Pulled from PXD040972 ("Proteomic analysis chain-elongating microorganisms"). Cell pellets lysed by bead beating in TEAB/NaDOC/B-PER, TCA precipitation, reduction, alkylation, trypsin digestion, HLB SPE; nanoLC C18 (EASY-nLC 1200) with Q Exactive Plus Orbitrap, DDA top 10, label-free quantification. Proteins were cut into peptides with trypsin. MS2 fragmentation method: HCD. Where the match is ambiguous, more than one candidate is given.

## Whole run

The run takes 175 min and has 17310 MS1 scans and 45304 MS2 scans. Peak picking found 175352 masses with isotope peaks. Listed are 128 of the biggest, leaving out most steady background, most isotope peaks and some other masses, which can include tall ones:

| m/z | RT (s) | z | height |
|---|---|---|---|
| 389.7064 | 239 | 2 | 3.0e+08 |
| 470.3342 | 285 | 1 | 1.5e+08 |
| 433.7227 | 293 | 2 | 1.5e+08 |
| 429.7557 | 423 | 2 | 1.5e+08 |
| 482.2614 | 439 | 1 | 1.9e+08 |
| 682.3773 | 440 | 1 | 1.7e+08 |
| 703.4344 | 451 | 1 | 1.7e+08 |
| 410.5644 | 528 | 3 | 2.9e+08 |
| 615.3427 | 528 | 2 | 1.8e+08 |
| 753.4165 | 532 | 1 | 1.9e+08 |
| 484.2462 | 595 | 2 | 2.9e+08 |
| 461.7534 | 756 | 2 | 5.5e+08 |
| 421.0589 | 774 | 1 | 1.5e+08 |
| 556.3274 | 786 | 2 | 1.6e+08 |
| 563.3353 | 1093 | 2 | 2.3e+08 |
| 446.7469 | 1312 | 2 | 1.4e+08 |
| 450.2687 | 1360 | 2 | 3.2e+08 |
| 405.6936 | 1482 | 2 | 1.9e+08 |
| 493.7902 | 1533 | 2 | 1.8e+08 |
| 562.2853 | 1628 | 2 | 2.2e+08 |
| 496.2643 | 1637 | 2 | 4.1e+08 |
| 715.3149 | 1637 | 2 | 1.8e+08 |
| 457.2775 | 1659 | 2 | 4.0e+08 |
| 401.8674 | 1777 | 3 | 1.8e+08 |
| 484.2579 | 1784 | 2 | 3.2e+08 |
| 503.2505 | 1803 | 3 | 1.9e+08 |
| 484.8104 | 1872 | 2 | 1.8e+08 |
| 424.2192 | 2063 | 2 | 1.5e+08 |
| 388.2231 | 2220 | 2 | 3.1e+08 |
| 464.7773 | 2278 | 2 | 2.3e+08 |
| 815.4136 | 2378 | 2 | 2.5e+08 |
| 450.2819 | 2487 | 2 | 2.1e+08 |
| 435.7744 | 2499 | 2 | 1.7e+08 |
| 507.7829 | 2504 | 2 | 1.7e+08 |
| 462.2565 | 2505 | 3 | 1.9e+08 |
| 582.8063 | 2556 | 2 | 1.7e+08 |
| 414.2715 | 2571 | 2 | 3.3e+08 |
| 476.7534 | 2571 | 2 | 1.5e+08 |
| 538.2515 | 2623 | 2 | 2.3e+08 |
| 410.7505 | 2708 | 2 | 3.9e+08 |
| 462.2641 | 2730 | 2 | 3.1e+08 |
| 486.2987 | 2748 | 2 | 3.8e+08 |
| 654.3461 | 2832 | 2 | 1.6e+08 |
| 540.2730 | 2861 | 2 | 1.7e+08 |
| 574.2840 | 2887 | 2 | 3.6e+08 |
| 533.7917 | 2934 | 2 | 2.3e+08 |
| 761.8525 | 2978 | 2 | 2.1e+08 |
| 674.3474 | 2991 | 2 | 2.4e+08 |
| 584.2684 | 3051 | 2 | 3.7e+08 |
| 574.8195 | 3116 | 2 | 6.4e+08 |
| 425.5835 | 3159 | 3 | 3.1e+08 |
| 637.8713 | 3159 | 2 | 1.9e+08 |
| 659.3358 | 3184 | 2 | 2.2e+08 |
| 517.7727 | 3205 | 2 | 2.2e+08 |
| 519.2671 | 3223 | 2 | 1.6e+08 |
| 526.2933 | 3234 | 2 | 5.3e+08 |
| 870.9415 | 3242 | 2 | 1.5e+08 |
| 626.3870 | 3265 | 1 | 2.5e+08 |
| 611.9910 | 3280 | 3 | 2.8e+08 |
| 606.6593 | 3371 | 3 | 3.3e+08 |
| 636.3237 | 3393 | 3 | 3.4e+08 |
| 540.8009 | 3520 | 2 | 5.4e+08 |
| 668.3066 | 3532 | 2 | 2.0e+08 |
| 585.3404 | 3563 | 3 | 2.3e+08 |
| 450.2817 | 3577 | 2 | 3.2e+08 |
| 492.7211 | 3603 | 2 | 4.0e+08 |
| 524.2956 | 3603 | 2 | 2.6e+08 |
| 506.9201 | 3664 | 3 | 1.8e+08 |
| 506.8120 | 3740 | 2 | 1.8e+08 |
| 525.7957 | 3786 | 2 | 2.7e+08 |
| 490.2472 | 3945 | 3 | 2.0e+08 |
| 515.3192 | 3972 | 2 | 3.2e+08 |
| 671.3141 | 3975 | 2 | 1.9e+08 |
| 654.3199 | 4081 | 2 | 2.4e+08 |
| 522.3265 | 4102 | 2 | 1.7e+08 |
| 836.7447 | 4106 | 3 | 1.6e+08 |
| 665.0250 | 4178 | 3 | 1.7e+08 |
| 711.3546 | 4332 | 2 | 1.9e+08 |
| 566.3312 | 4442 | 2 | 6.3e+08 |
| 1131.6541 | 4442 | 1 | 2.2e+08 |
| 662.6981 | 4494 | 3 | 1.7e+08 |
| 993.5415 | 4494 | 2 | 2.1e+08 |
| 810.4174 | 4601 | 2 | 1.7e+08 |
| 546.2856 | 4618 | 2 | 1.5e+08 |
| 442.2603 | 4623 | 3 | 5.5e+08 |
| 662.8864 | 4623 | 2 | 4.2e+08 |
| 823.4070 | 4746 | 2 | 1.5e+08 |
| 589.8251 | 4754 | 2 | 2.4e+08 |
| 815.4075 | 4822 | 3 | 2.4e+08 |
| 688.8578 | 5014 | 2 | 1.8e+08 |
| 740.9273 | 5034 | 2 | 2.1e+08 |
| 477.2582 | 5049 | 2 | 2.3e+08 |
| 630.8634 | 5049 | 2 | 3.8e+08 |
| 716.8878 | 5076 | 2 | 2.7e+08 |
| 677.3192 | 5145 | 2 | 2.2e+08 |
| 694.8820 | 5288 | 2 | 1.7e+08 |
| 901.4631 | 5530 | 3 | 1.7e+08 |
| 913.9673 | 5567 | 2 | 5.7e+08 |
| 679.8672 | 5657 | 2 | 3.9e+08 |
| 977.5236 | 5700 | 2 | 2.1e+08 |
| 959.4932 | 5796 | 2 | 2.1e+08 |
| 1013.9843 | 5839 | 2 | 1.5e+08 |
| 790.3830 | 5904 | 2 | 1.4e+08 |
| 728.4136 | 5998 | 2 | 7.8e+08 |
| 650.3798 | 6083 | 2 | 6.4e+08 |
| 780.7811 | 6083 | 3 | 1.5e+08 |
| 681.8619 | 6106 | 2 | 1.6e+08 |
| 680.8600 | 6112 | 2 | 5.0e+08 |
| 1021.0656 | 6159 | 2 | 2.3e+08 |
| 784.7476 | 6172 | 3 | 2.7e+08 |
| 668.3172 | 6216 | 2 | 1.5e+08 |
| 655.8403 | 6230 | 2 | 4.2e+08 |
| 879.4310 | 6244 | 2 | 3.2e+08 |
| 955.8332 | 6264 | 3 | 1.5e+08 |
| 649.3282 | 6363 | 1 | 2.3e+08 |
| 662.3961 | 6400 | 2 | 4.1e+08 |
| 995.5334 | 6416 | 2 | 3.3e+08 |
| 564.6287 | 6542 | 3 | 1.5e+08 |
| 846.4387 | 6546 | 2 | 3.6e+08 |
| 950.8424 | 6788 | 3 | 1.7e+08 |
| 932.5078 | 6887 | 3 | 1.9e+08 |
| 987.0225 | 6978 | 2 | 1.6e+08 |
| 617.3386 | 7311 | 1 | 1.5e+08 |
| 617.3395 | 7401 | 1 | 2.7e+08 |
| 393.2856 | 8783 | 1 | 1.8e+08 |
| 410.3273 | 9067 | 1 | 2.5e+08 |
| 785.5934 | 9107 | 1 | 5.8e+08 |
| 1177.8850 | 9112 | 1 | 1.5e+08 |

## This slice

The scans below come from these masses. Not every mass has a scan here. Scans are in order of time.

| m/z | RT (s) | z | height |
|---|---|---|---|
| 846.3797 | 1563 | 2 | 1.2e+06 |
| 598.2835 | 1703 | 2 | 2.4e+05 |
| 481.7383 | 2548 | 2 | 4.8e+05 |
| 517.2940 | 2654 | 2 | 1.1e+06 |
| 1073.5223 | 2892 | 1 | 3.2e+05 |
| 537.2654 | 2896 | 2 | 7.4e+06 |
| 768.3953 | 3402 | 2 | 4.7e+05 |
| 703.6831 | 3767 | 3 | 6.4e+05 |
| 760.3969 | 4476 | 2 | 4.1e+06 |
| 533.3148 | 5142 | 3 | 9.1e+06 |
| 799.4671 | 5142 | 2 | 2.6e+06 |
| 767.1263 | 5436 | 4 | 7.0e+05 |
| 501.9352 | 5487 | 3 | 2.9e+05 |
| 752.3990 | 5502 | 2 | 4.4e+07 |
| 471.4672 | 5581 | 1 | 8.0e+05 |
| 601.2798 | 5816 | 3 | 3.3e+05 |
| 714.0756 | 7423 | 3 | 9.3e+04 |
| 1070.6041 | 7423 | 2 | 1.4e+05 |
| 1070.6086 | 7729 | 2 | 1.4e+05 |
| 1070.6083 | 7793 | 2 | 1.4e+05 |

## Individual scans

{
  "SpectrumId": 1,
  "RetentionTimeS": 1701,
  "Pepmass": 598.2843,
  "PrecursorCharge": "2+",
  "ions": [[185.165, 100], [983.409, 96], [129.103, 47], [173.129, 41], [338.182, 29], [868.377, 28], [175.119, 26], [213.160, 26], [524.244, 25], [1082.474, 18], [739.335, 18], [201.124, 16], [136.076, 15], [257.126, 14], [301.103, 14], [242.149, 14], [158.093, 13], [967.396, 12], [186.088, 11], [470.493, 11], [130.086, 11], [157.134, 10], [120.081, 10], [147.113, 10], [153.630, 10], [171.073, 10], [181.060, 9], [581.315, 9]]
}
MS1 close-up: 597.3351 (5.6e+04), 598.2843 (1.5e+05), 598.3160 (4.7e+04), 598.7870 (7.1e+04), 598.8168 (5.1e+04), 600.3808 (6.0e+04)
Fragment assignments:
185.165	a2+
983.409	y8+
338.182	y2+
868.377	y7+
175.119	y1+
213.160	b2+
524.244	y4+
1082.474	y9+
739.335	y6+
136.076	imm(Y)
158.093	y1-NH3+
Best match: LVDENTGEYR, probability 99%

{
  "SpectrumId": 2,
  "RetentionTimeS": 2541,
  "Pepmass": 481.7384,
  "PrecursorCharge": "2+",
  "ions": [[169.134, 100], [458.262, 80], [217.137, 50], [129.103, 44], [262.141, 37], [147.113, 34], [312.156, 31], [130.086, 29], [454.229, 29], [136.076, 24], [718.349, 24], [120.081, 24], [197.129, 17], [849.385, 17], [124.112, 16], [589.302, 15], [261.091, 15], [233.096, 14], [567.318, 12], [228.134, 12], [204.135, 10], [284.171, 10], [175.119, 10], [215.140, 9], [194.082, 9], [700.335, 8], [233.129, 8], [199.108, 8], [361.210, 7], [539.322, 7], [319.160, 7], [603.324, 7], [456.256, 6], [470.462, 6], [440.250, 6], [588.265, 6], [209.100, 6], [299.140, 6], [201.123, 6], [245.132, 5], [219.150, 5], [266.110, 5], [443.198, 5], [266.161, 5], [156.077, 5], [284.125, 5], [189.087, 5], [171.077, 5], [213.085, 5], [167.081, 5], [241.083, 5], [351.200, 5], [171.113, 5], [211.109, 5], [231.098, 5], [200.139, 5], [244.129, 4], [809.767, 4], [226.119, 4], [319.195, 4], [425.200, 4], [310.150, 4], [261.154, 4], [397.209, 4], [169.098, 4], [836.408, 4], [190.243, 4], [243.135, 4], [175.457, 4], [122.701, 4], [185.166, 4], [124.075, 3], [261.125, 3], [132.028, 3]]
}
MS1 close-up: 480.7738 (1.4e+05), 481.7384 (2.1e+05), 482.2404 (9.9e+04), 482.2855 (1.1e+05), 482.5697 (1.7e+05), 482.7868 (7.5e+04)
Fragment assignments:
458.262	y4+
217.137	a2+
129.103	y1-H2O+
262.141	y2+
147.113	y1+
312.156	int PVD
130.086	y1-NH3+
718.349	y6+
849.385	y7+
589.302	y5+
700.335	y6-H2O+
361.210	y3+
440.250	y4-H2O+
245.132	b2+
443.198	int MPVD
244.129	y2-H2O+
425.200	y7++
Best match: IMEMPVDK, probability 99%

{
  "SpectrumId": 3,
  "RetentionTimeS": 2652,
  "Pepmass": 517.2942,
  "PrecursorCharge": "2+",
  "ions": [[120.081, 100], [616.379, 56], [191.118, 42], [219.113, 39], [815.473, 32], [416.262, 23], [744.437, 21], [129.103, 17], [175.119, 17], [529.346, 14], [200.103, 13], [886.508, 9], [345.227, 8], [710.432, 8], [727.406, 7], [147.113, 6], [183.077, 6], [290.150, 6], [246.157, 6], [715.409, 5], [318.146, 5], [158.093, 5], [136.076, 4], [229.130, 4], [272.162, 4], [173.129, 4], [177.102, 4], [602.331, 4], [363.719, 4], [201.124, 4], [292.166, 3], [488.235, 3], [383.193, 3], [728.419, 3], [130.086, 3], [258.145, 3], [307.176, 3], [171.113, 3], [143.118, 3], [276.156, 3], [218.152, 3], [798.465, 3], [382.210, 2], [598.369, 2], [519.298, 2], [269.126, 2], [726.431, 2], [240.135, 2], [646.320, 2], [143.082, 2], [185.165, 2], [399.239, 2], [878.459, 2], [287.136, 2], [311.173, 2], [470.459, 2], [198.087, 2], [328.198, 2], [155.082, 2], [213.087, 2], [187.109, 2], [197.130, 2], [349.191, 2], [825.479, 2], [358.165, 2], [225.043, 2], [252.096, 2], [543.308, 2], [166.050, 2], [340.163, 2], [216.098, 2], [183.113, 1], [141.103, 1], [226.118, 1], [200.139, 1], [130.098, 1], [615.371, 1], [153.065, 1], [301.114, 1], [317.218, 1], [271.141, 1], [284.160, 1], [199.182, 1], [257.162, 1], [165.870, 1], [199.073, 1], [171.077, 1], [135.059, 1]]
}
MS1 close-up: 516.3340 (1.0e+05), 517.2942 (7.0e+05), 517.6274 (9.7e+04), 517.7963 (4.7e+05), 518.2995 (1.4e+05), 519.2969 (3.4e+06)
Fragment assignments:
120.081	imm(F)
616.379	y6+
191.118	a2+
219.113	b2+
815.473	y8+
416.262	y4+
744.437	y7+
175.119	y1+
529.346	y5+
200.103	int AQ
886.508	y9+
345.227	y3+
727.406	y7-NH3+
290.150	b3+
246.157	y2+
158.093	y1-NH3+
229.130	y2-NH3+
272.162	int SIA
173.129	int SI-CO
363.719	y7-H2O++
201.124	int SI
171.113	int AV
143.118	int AV-CO
598.369	y6-H2O+
269.126	int AQS-H2O
726.431	y7-H2O+
143.082	int AA
399.239	y4-NH3+
287.136	int AQS
198.087	int QS-H2O
328.198	y3-NH3+
216.098	int QS
183.113	int SI-H2O
271.141	int AAQ
Best match: FAAQSIAVAR, probability 99%

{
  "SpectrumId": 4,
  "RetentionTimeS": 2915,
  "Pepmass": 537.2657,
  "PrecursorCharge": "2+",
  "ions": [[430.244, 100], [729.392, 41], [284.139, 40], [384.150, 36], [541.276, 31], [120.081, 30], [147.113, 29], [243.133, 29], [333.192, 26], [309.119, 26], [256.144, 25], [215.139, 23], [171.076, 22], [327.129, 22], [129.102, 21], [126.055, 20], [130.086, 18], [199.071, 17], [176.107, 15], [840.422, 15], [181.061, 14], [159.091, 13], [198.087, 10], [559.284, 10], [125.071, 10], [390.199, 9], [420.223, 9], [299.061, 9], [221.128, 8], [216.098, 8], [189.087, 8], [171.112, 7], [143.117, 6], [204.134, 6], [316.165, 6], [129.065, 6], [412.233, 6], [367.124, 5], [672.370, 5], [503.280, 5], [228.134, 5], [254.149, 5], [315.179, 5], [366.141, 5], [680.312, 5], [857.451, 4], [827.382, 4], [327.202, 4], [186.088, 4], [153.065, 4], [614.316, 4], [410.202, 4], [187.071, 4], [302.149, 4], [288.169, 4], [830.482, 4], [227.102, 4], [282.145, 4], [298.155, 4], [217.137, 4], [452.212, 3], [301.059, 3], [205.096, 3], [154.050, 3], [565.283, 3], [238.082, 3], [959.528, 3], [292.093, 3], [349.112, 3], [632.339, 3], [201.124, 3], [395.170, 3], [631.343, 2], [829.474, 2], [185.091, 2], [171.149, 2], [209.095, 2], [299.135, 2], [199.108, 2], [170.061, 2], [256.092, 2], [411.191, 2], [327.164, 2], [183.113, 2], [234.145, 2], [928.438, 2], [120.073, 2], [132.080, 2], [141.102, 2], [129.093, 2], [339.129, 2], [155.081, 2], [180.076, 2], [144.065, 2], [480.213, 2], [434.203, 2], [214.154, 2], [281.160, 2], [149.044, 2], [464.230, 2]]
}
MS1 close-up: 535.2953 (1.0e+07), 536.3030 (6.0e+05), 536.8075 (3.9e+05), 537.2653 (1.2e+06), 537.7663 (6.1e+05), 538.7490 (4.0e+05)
Fragment assignments:
430.244	y3+
729.392	y6+
284.139	int PW
384.150	b4-H2O+
541.276	y4-H2O+
147.113	y1+
333.192	y2+
256.144	int PW-CO
327.129	b3-H2O+
129.102	y1-H2O+
130.086	y1-NH3+
199.071	b2-H2O+
840.422	y7-NH3+
159.091	imm(W)
198.087	int SQ-H2O
559.284	y4+
420.223	y7-H2O++
216.098	int SQ
189.087	a2+
171.112	int GL
143.117	int GL-CO
316.165	y2-NH3+
412.233	y3-H2O+
672.370	y5+
315.179	y2-H2O+
857.451	y7+
186.088	int QG
227.102	int EP
199.108	int EP-CO
464.230	y8-NH3++
Best match: ESQGLEPWK, probability 99%
Likely also present: IEVVQIGEGK (2+, m/z 536.30): y2+ 204.134, b2+ 243.133, y4+ 390.199, y5+ 503.280, y6+ 631.343, y8+ 829.474

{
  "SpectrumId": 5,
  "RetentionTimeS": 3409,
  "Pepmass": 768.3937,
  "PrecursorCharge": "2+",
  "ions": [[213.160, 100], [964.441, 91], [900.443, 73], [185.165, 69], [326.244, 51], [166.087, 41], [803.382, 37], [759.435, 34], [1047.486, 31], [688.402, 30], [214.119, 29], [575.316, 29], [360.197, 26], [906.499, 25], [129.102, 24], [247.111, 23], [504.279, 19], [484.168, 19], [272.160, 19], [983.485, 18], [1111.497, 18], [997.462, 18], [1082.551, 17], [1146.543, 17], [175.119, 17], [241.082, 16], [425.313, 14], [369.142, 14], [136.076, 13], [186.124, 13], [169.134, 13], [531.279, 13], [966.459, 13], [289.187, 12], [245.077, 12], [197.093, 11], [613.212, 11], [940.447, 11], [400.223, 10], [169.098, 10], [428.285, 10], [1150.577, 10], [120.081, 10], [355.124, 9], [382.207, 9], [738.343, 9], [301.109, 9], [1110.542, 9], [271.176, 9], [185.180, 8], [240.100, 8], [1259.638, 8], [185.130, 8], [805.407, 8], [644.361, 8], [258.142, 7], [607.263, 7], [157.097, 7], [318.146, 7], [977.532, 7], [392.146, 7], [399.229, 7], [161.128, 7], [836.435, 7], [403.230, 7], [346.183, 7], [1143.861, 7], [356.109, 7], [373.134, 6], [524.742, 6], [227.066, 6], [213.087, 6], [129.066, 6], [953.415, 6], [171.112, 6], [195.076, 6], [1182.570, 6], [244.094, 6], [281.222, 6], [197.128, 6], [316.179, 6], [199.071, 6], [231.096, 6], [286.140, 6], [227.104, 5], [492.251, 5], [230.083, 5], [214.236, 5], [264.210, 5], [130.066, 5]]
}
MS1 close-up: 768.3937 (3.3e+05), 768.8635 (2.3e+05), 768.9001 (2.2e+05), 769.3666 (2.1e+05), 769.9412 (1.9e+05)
Fragment assignments:
213.160	b2+
964.441	y8+
900.443	y8-CH4SO+
185.165	a2+
326.244	b3+
360.197	int IVM(ox)
1146.543	y10-CH4SO+
175.119	y1+
425.313	b4+
738.343	y6+
1259.638	y11-CH4SO+
403.230	y3+
Best match: VIIVM(ox)PETM(ox)SVER, probability 99%

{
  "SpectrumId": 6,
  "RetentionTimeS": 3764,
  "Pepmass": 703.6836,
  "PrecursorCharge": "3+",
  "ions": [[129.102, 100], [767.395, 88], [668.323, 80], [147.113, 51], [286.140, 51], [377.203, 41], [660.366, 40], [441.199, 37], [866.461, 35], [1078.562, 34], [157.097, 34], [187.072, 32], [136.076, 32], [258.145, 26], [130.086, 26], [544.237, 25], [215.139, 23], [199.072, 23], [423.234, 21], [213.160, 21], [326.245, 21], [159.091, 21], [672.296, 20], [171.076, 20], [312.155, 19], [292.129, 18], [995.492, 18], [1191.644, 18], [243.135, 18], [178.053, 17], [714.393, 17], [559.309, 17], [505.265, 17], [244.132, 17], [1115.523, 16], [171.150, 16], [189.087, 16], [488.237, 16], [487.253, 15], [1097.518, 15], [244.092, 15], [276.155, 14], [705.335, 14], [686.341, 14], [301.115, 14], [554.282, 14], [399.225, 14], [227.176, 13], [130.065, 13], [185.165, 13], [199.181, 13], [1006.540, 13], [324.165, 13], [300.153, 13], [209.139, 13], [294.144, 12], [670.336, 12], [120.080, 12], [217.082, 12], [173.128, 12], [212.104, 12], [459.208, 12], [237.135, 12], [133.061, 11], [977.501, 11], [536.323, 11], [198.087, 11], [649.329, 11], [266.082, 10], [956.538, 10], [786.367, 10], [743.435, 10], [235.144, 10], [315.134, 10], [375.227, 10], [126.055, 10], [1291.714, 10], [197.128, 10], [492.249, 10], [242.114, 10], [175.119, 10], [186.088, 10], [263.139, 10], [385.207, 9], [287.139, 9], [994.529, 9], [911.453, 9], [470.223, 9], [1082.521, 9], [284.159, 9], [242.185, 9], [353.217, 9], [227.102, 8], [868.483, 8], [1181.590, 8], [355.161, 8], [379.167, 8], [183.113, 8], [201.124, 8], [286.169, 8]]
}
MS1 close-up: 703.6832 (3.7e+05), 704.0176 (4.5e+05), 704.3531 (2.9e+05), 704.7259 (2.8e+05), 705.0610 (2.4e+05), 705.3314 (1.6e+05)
Fragment assignments:
129.102	y1-H2O+
767.395	y6+
668.323	y5+
147.113	y1+
377.203	y3+
441.199	b4-H2O+
866.461	y7+
136.076	imm(Y)
258.145	y2-H2O+
130.086	y1-NH3+
199.072	b2-H2O+
312.155	b3-H2O+
505.265	y4+
244.132	y4-H2O++
1115.523	b10+
189.087	a2+
488.237	y4-NH3+
487.253	y4-H2O+
1097.518	b10-H2O+
276.155	y2+
705.335	y12++
301.115	int NN(deam)A
554.282	b5-H2O+
217.082	b2+
459.208	b4+
977.501	y8-NH3+
492.249	int VYQT
994.529	y8+
911.453	b8-H2O+
Best match: ESIEIKNN(deam)ADQVVYQTEK, probability 60% or ESIEIKN(deam)NADQVVYQTEK, probability 40%
The fragments leave the site open.

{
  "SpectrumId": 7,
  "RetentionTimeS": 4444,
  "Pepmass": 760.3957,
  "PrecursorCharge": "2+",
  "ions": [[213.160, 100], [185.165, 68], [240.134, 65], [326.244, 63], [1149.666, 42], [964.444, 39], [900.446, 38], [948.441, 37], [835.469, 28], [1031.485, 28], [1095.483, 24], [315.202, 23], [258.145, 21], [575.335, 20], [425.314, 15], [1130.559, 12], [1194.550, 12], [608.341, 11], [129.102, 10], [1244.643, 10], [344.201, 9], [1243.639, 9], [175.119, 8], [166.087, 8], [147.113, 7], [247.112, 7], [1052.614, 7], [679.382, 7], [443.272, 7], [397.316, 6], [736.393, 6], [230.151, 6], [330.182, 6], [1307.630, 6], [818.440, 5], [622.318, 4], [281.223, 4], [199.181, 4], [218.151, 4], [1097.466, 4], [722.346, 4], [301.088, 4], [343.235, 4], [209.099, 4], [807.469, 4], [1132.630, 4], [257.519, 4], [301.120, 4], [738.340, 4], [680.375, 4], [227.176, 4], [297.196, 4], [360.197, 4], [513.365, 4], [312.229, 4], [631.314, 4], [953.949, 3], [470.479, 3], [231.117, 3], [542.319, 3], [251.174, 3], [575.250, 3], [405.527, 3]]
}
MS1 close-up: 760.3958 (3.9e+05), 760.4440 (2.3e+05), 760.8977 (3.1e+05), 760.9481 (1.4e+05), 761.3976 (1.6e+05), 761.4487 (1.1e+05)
Against scan 5, this peptide measures about 16.00 Da lighter. Recurring here: scan 5's b2+, b3+, b4+, y1+, y6+ and y8+.
Fragment assignments:
213.160	b2+
185.165	a2+
326.244	b3+
964.444	y8+
900.446	y8-CH4SO+
1031.485	y9-CH4SO+
1095.483	y9+
425.314	b4+
1130.559	y10-CH4SO+
1194.550	y10+
1244.643	y11-CH4SO+ isotope
344.201	int IVM
1243.639	y11-CH4SO+
175.119	y1+
397.316	a4+
1307.630	y11+
738.340	y6+
Best match: VIIVMPETM(ox)SVER, probability 50% or VIIVM(ox)PETMSVER, probability 45%
The fragments leave the site open.

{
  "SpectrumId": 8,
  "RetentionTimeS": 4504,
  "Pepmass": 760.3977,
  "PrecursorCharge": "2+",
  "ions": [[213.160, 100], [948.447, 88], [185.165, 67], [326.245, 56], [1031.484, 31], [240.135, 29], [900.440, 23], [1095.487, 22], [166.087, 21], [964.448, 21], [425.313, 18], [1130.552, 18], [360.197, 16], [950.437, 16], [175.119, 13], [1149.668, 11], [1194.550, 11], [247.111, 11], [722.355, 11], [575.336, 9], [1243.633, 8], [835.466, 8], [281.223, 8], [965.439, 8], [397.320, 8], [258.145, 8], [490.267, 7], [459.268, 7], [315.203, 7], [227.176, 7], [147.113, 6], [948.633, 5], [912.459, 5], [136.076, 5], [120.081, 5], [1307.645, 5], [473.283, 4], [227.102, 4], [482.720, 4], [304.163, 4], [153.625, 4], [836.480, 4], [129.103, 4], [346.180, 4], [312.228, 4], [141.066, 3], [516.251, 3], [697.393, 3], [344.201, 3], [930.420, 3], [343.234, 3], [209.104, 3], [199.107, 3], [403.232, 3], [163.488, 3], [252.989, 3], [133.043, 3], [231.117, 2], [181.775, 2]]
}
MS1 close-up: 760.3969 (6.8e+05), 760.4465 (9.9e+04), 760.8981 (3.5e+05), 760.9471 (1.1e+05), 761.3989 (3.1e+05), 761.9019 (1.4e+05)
Compared with scan 5, the neutral mass is about 15.99 Da lighter. Shared peaks include scan 5's b2+, b3+, b4+, y1+ and y3+. Moved by the same mass: that scan's y6+ to 722.355, y8+ to 948.447.
Fragment assignments:
213.160	b2+
948.447	y8+
185.165	a2+
326.245	b3+
1031.484	y9-CH4SO+
1095.487	y9+
425.313	b4+
1130.552	y10-CH4SO+
360.197	int IVM(ox)
175.119	y1+
1194.550	y10+
247.111	int VM(ox)
722.355	y6+
1243.633	y11-CH4SO+
397.320	a4+
490.267	y4+
227.176	int II
1307.645	y11+
473.283	int IIVM(ox)
227.102	int PE
304.163	y2+
199.107	int PE-CO
403.232	y3+
Best match: VIIVM(ox)PETMSVER, probability 98%

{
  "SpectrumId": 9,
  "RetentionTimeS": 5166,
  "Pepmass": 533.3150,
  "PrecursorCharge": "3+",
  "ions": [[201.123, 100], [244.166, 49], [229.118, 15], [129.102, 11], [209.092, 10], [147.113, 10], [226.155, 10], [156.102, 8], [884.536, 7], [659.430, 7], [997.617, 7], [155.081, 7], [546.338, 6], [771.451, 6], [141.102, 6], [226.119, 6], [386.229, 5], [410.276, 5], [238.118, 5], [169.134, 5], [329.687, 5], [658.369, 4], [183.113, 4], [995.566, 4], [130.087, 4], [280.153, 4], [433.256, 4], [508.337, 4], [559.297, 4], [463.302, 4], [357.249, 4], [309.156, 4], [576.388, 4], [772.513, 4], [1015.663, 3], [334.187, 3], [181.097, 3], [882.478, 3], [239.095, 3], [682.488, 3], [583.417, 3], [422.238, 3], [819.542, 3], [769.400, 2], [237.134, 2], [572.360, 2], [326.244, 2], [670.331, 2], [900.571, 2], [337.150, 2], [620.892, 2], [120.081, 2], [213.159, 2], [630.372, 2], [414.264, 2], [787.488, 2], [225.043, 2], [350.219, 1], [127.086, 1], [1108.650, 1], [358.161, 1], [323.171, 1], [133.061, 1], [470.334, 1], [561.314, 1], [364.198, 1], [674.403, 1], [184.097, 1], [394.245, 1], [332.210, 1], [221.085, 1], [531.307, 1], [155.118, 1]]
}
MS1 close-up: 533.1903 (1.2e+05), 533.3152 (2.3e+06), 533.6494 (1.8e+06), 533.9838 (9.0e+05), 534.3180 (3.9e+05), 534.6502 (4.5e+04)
Fragment assignments:
201.123	a2+
244.166	y2+
229.118	b2+
129.102	y1-H2O+
147.113	y1+
226.155	y2-H2O+
155.081	int PG
546.338	int PVHVL
226.119	int PGA
410.276	y7++
130.087	y1-NH3+
433.256	int PVHV
508.337	y9++
559.297	int PGAPVH
463.302	int HVLI
357.249	y3+
1015.663	y9+
334.187	int PVH
682.488	y6+
583.417	y5+
422.238	int PGAPV
819.542	y7+
237.134	int VH
326.244	int VLI
620.892	y12++
213.159	int VL
414.264	y12+++
350.219	int HVL
127.086	int PG-CO
358.161	b3+
323.171	int PGAP
470.334	y4+
Best match: DIEPGAPVHVLIIPK, probability 99%

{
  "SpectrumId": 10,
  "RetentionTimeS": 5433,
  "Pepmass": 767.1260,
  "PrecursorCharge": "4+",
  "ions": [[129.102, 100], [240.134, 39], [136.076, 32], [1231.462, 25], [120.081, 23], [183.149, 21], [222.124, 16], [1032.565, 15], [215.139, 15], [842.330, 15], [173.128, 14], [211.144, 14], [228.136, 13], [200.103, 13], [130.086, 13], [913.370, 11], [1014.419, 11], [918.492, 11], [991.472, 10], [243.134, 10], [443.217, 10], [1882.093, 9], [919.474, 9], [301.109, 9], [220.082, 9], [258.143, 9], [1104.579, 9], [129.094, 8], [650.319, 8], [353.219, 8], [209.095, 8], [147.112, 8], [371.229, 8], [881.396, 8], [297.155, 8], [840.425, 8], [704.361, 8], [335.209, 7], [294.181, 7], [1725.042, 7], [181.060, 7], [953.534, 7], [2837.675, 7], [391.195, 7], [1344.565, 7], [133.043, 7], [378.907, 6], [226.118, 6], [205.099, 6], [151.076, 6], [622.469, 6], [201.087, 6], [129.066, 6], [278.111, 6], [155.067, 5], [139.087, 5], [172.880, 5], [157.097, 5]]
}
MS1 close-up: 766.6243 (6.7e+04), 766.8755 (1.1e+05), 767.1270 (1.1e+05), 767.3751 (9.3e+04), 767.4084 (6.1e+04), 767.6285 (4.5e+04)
Fragment assignments:
129.102	y1-H2O+
240.134	b2-H2O+
1231.462	y10+
120.081	imm(F)
842.330	y6+
130.086	y1-NH3+
913.370	y7+
1014.419	y8+
443.217	int IEAE
258.143	b2+
353.219	b3-H2O+
147.112	y1+
371.229	b3+
294.181	y2+
1344.565	y11+
133.043	imm(C(cam))
Best match: EKIEAEIFHIGNKPIIGC(cam)TAC(cam)NNC(cam)FK with an M+2 precursor, probability 75% or EKIEAEIFHIGN(deam)KPIIGC(cam)TAC(cam)NNC(cam)FK with an M+1 precursor, probability 15%
Deamidation and a 13C precursor both add about 1 Da.

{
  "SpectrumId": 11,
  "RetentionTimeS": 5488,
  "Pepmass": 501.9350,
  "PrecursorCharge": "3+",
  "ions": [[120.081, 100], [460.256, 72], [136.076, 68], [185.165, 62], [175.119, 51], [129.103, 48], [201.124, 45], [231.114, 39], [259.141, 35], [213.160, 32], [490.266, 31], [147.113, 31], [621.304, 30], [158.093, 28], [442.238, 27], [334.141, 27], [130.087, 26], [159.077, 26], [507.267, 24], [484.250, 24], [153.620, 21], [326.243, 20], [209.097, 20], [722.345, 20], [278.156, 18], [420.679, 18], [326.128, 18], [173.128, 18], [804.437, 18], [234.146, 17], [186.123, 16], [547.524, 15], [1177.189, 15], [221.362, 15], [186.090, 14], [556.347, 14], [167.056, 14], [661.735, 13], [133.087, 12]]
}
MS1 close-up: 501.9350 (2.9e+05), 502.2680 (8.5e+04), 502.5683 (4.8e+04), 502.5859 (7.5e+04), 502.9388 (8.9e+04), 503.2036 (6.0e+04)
Against scan 8, the neutral mass is about 16.00 Da lighter. Recurring here: scan 8's b2+, b3+, y1+, y4+ and y6+.
Fragment assignments:
185.165	a2+
175.119	y1+
213.160	b2+
490.266	y4+
621.304	y5+
158.093	y1-NH3+
326.243	b3+
722.345	y6+
556.347	b5+
Best match: VIIVMPETMSVER, probability 99%

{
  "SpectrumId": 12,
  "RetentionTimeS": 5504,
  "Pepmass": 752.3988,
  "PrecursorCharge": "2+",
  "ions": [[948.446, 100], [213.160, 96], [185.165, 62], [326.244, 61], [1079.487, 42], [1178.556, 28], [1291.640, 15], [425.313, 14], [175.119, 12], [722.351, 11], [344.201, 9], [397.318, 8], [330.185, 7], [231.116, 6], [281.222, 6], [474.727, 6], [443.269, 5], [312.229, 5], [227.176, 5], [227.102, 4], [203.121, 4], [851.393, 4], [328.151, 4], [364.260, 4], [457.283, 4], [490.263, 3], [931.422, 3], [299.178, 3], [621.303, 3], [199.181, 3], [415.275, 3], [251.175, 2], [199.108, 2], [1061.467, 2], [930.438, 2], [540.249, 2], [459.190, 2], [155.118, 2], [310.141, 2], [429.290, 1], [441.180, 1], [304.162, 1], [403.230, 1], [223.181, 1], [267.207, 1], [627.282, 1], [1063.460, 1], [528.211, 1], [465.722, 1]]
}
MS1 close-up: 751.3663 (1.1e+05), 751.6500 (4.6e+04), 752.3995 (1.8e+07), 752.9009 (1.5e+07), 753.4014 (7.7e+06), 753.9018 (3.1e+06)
The same neutral mass as scan 11, in a different charge state and at about the same time. Shared peaks include that scan's b2+, b3+, y1+, y4+, y5+ and y6+.
Fragment assignments:
948.446	y8+
213.160	b2+
185.165	a2+
326.244	b3+
1079.487	y9+
1178.556	y10+
1291.640	y11+
425.313	b4+
175.119	y1+
722.351	y6+
344.201	int IVM
397.318	a4+
231.116	int VM
474.727	y8++
227.176	int II
227.102	int PE
203.121	int VM-CO
851.393	y7+
328.151	int PET
457.283	int IIVM
490.263	y4+
931.422	y8-NH3+
621.303	y5+
199.181	int II-CO
199.108	int PE-CO
1061.467	y9-H2O+
930.438	y8-H2O+
540.249	y9++
459.190	int MPET
310.141	int PET-H2O
304.162	y2+
403.230	y3+
465.722	y8-H2O++
Best match: VIIVMPETMSVER, probability 99%

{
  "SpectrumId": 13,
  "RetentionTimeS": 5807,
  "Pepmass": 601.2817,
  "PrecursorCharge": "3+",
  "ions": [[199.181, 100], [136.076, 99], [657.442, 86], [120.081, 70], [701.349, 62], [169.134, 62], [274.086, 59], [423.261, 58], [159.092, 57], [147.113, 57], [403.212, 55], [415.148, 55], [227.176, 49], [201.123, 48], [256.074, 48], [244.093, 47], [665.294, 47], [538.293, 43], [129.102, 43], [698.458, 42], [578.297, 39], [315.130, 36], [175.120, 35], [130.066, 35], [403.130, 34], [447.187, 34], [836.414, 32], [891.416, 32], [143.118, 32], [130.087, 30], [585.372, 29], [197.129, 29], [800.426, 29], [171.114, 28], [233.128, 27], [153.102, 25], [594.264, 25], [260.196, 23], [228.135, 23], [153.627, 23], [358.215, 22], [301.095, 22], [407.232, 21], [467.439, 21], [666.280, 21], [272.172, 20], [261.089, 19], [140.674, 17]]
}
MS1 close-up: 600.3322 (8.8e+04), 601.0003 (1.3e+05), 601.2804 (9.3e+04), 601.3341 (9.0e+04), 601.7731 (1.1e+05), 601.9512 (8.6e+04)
Fragment assignments: -
Best match: unassigned

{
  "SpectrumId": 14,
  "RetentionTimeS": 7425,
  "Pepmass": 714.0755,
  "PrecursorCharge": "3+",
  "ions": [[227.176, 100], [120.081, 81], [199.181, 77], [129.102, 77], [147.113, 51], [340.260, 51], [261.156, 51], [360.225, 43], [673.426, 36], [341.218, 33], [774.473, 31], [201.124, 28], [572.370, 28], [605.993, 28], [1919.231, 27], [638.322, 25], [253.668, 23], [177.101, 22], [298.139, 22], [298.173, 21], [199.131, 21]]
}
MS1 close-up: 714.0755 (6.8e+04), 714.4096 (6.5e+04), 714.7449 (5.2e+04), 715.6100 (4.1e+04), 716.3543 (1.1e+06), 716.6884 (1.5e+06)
Fragment assignments:
227.176	b2+
199.181	a2+
129.102	y1-H2O+
147.113	y1+
340.260	b3+
261.156	y2+
360.225	y3+
673.426	y6+
774.473	y7+
Best match: LLIIAEDVEGEALTTLVVNK, probability 90%

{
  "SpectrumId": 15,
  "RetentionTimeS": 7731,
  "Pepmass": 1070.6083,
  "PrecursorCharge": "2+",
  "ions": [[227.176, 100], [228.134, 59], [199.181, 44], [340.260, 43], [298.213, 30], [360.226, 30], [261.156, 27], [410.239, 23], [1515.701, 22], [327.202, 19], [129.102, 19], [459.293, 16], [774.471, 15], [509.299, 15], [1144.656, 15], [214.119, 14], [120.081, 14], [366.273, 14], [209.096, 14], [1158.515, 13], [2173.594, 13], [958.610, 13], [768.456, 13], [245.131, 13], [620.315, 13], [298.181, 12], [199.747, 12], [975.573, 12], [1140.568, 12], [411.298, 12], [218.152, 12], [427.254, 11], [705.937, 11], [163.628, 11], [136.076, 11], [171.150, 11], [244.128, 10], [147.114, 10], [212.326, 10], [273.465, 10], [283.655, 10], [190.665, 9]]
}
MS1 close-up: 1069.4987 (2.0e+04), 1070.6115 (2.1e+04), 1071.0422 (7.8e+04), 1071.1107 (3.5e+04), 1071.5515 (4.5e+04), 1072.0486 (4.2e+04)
The same neutral mass as scan 14, in a different charge state, but 5 min later. The peaks in common include scan 14's b2+, b3+, y1+, y2+, y3+ and y7+.
Fragment assignments:
227.176	b2+
199.181	a2+
340.260	b3+
298.213	int IIA
360.226	y3+
261.156	y2+
129.102	y1-H2O+
459.293	y4+
774.471	y7+
1144.656	y11+
214.119	int VN
958.610	y9+
768.456	b7+
411.298	int LIIA
427.254	int IIAE
244.128	y2-NH3+
147.114	y1+
Best match: LLIIAEDVEGEALTTLVVNK, probability 98%

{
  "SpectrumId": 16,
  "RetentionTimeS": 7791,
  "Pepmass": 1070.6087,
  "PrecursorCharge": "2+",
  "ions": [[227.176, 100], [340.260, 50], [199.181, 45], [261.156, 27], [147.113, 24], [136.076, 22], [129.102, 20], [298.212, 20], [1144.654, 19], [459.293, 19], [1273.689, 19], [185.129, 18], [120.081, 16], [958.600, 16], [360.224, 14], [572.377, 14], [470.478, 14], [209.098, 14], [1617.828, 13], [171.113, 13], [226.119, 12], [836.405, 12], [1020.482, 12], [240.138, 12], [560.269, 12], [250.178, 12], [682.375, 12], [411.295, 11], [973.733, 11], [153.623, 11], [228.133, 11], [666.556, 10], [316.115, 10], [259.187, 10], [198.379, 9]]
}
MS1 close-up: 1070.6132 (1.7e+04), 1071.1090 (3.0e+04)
Same precursor as scan 15. Shared peaks include that scan's b2+, b3+, y1+, y2+, y3+, y4+, y9+ and y11+.
Fragment assignments:
227.176	b2+
340.260	b3+
199.181	a2+
261.156	y2+
147.113	y1+
129.102	y1-H2O+
298.212	int IIA
1144.654	y11+
459.293	y4+
1273.689	y12+
185.129	int IA
958.600	y9+
360.224	y3+
572.377	y5+
411.295	int LIIA
316.115	int AED
Best match: LLIIAEDVEGEALTTLVVNK, probability 99%

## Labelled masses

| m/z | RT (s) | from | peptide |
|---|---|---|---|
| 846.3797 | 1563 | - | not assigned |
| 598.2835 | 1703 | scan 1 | LVDENTGEYR |
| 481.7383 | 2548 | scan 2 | IMEMPVDK |
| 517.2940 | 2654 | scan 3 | FAAQSIAVAR |
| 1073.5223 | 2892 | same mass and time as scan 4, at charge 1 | ESQGLEPWK |
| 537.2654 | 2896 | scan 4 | ESQGLEPWK |
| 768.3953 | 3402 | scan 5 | VIIVM(ox)PETM(ox)SVER |
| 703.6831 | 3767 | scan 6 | ESIEIKNN(deam)ADQVVYQTEK (site uncertain) |
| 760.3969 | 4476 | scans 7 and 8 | VIIVM(ox)PETMSVER |
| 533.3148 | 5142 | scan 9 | DIEPGAPVHVLIIPK |
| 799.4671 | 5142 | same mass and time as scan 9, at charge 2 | DIEPGAPVHVLIIPK |
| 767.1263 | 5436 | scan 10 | EKIEAEIFHIGNKPIIGC(cam)TAC(cam)NNC(cam)FK with an M+2 precursor (uncertain) |
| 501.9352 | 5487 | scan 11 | VIIVMPETMSVER |
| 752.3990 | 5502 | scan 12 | VIIVMPETMSVER |
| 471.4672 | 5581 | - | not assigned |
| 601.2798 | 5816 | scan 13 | not assigned |
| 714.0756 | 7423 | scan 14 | LLIIAEDVEGEALTTLVVNK |
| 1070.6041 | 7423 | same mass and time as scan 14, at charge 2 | LLIIAEDVEGEALTTLVVNK |
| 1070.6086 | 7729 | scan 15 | LLIIAEDVEGEALTTLVVNK |
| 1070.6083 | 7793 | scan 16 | LLIIAEDVEGEALTTLVVNK |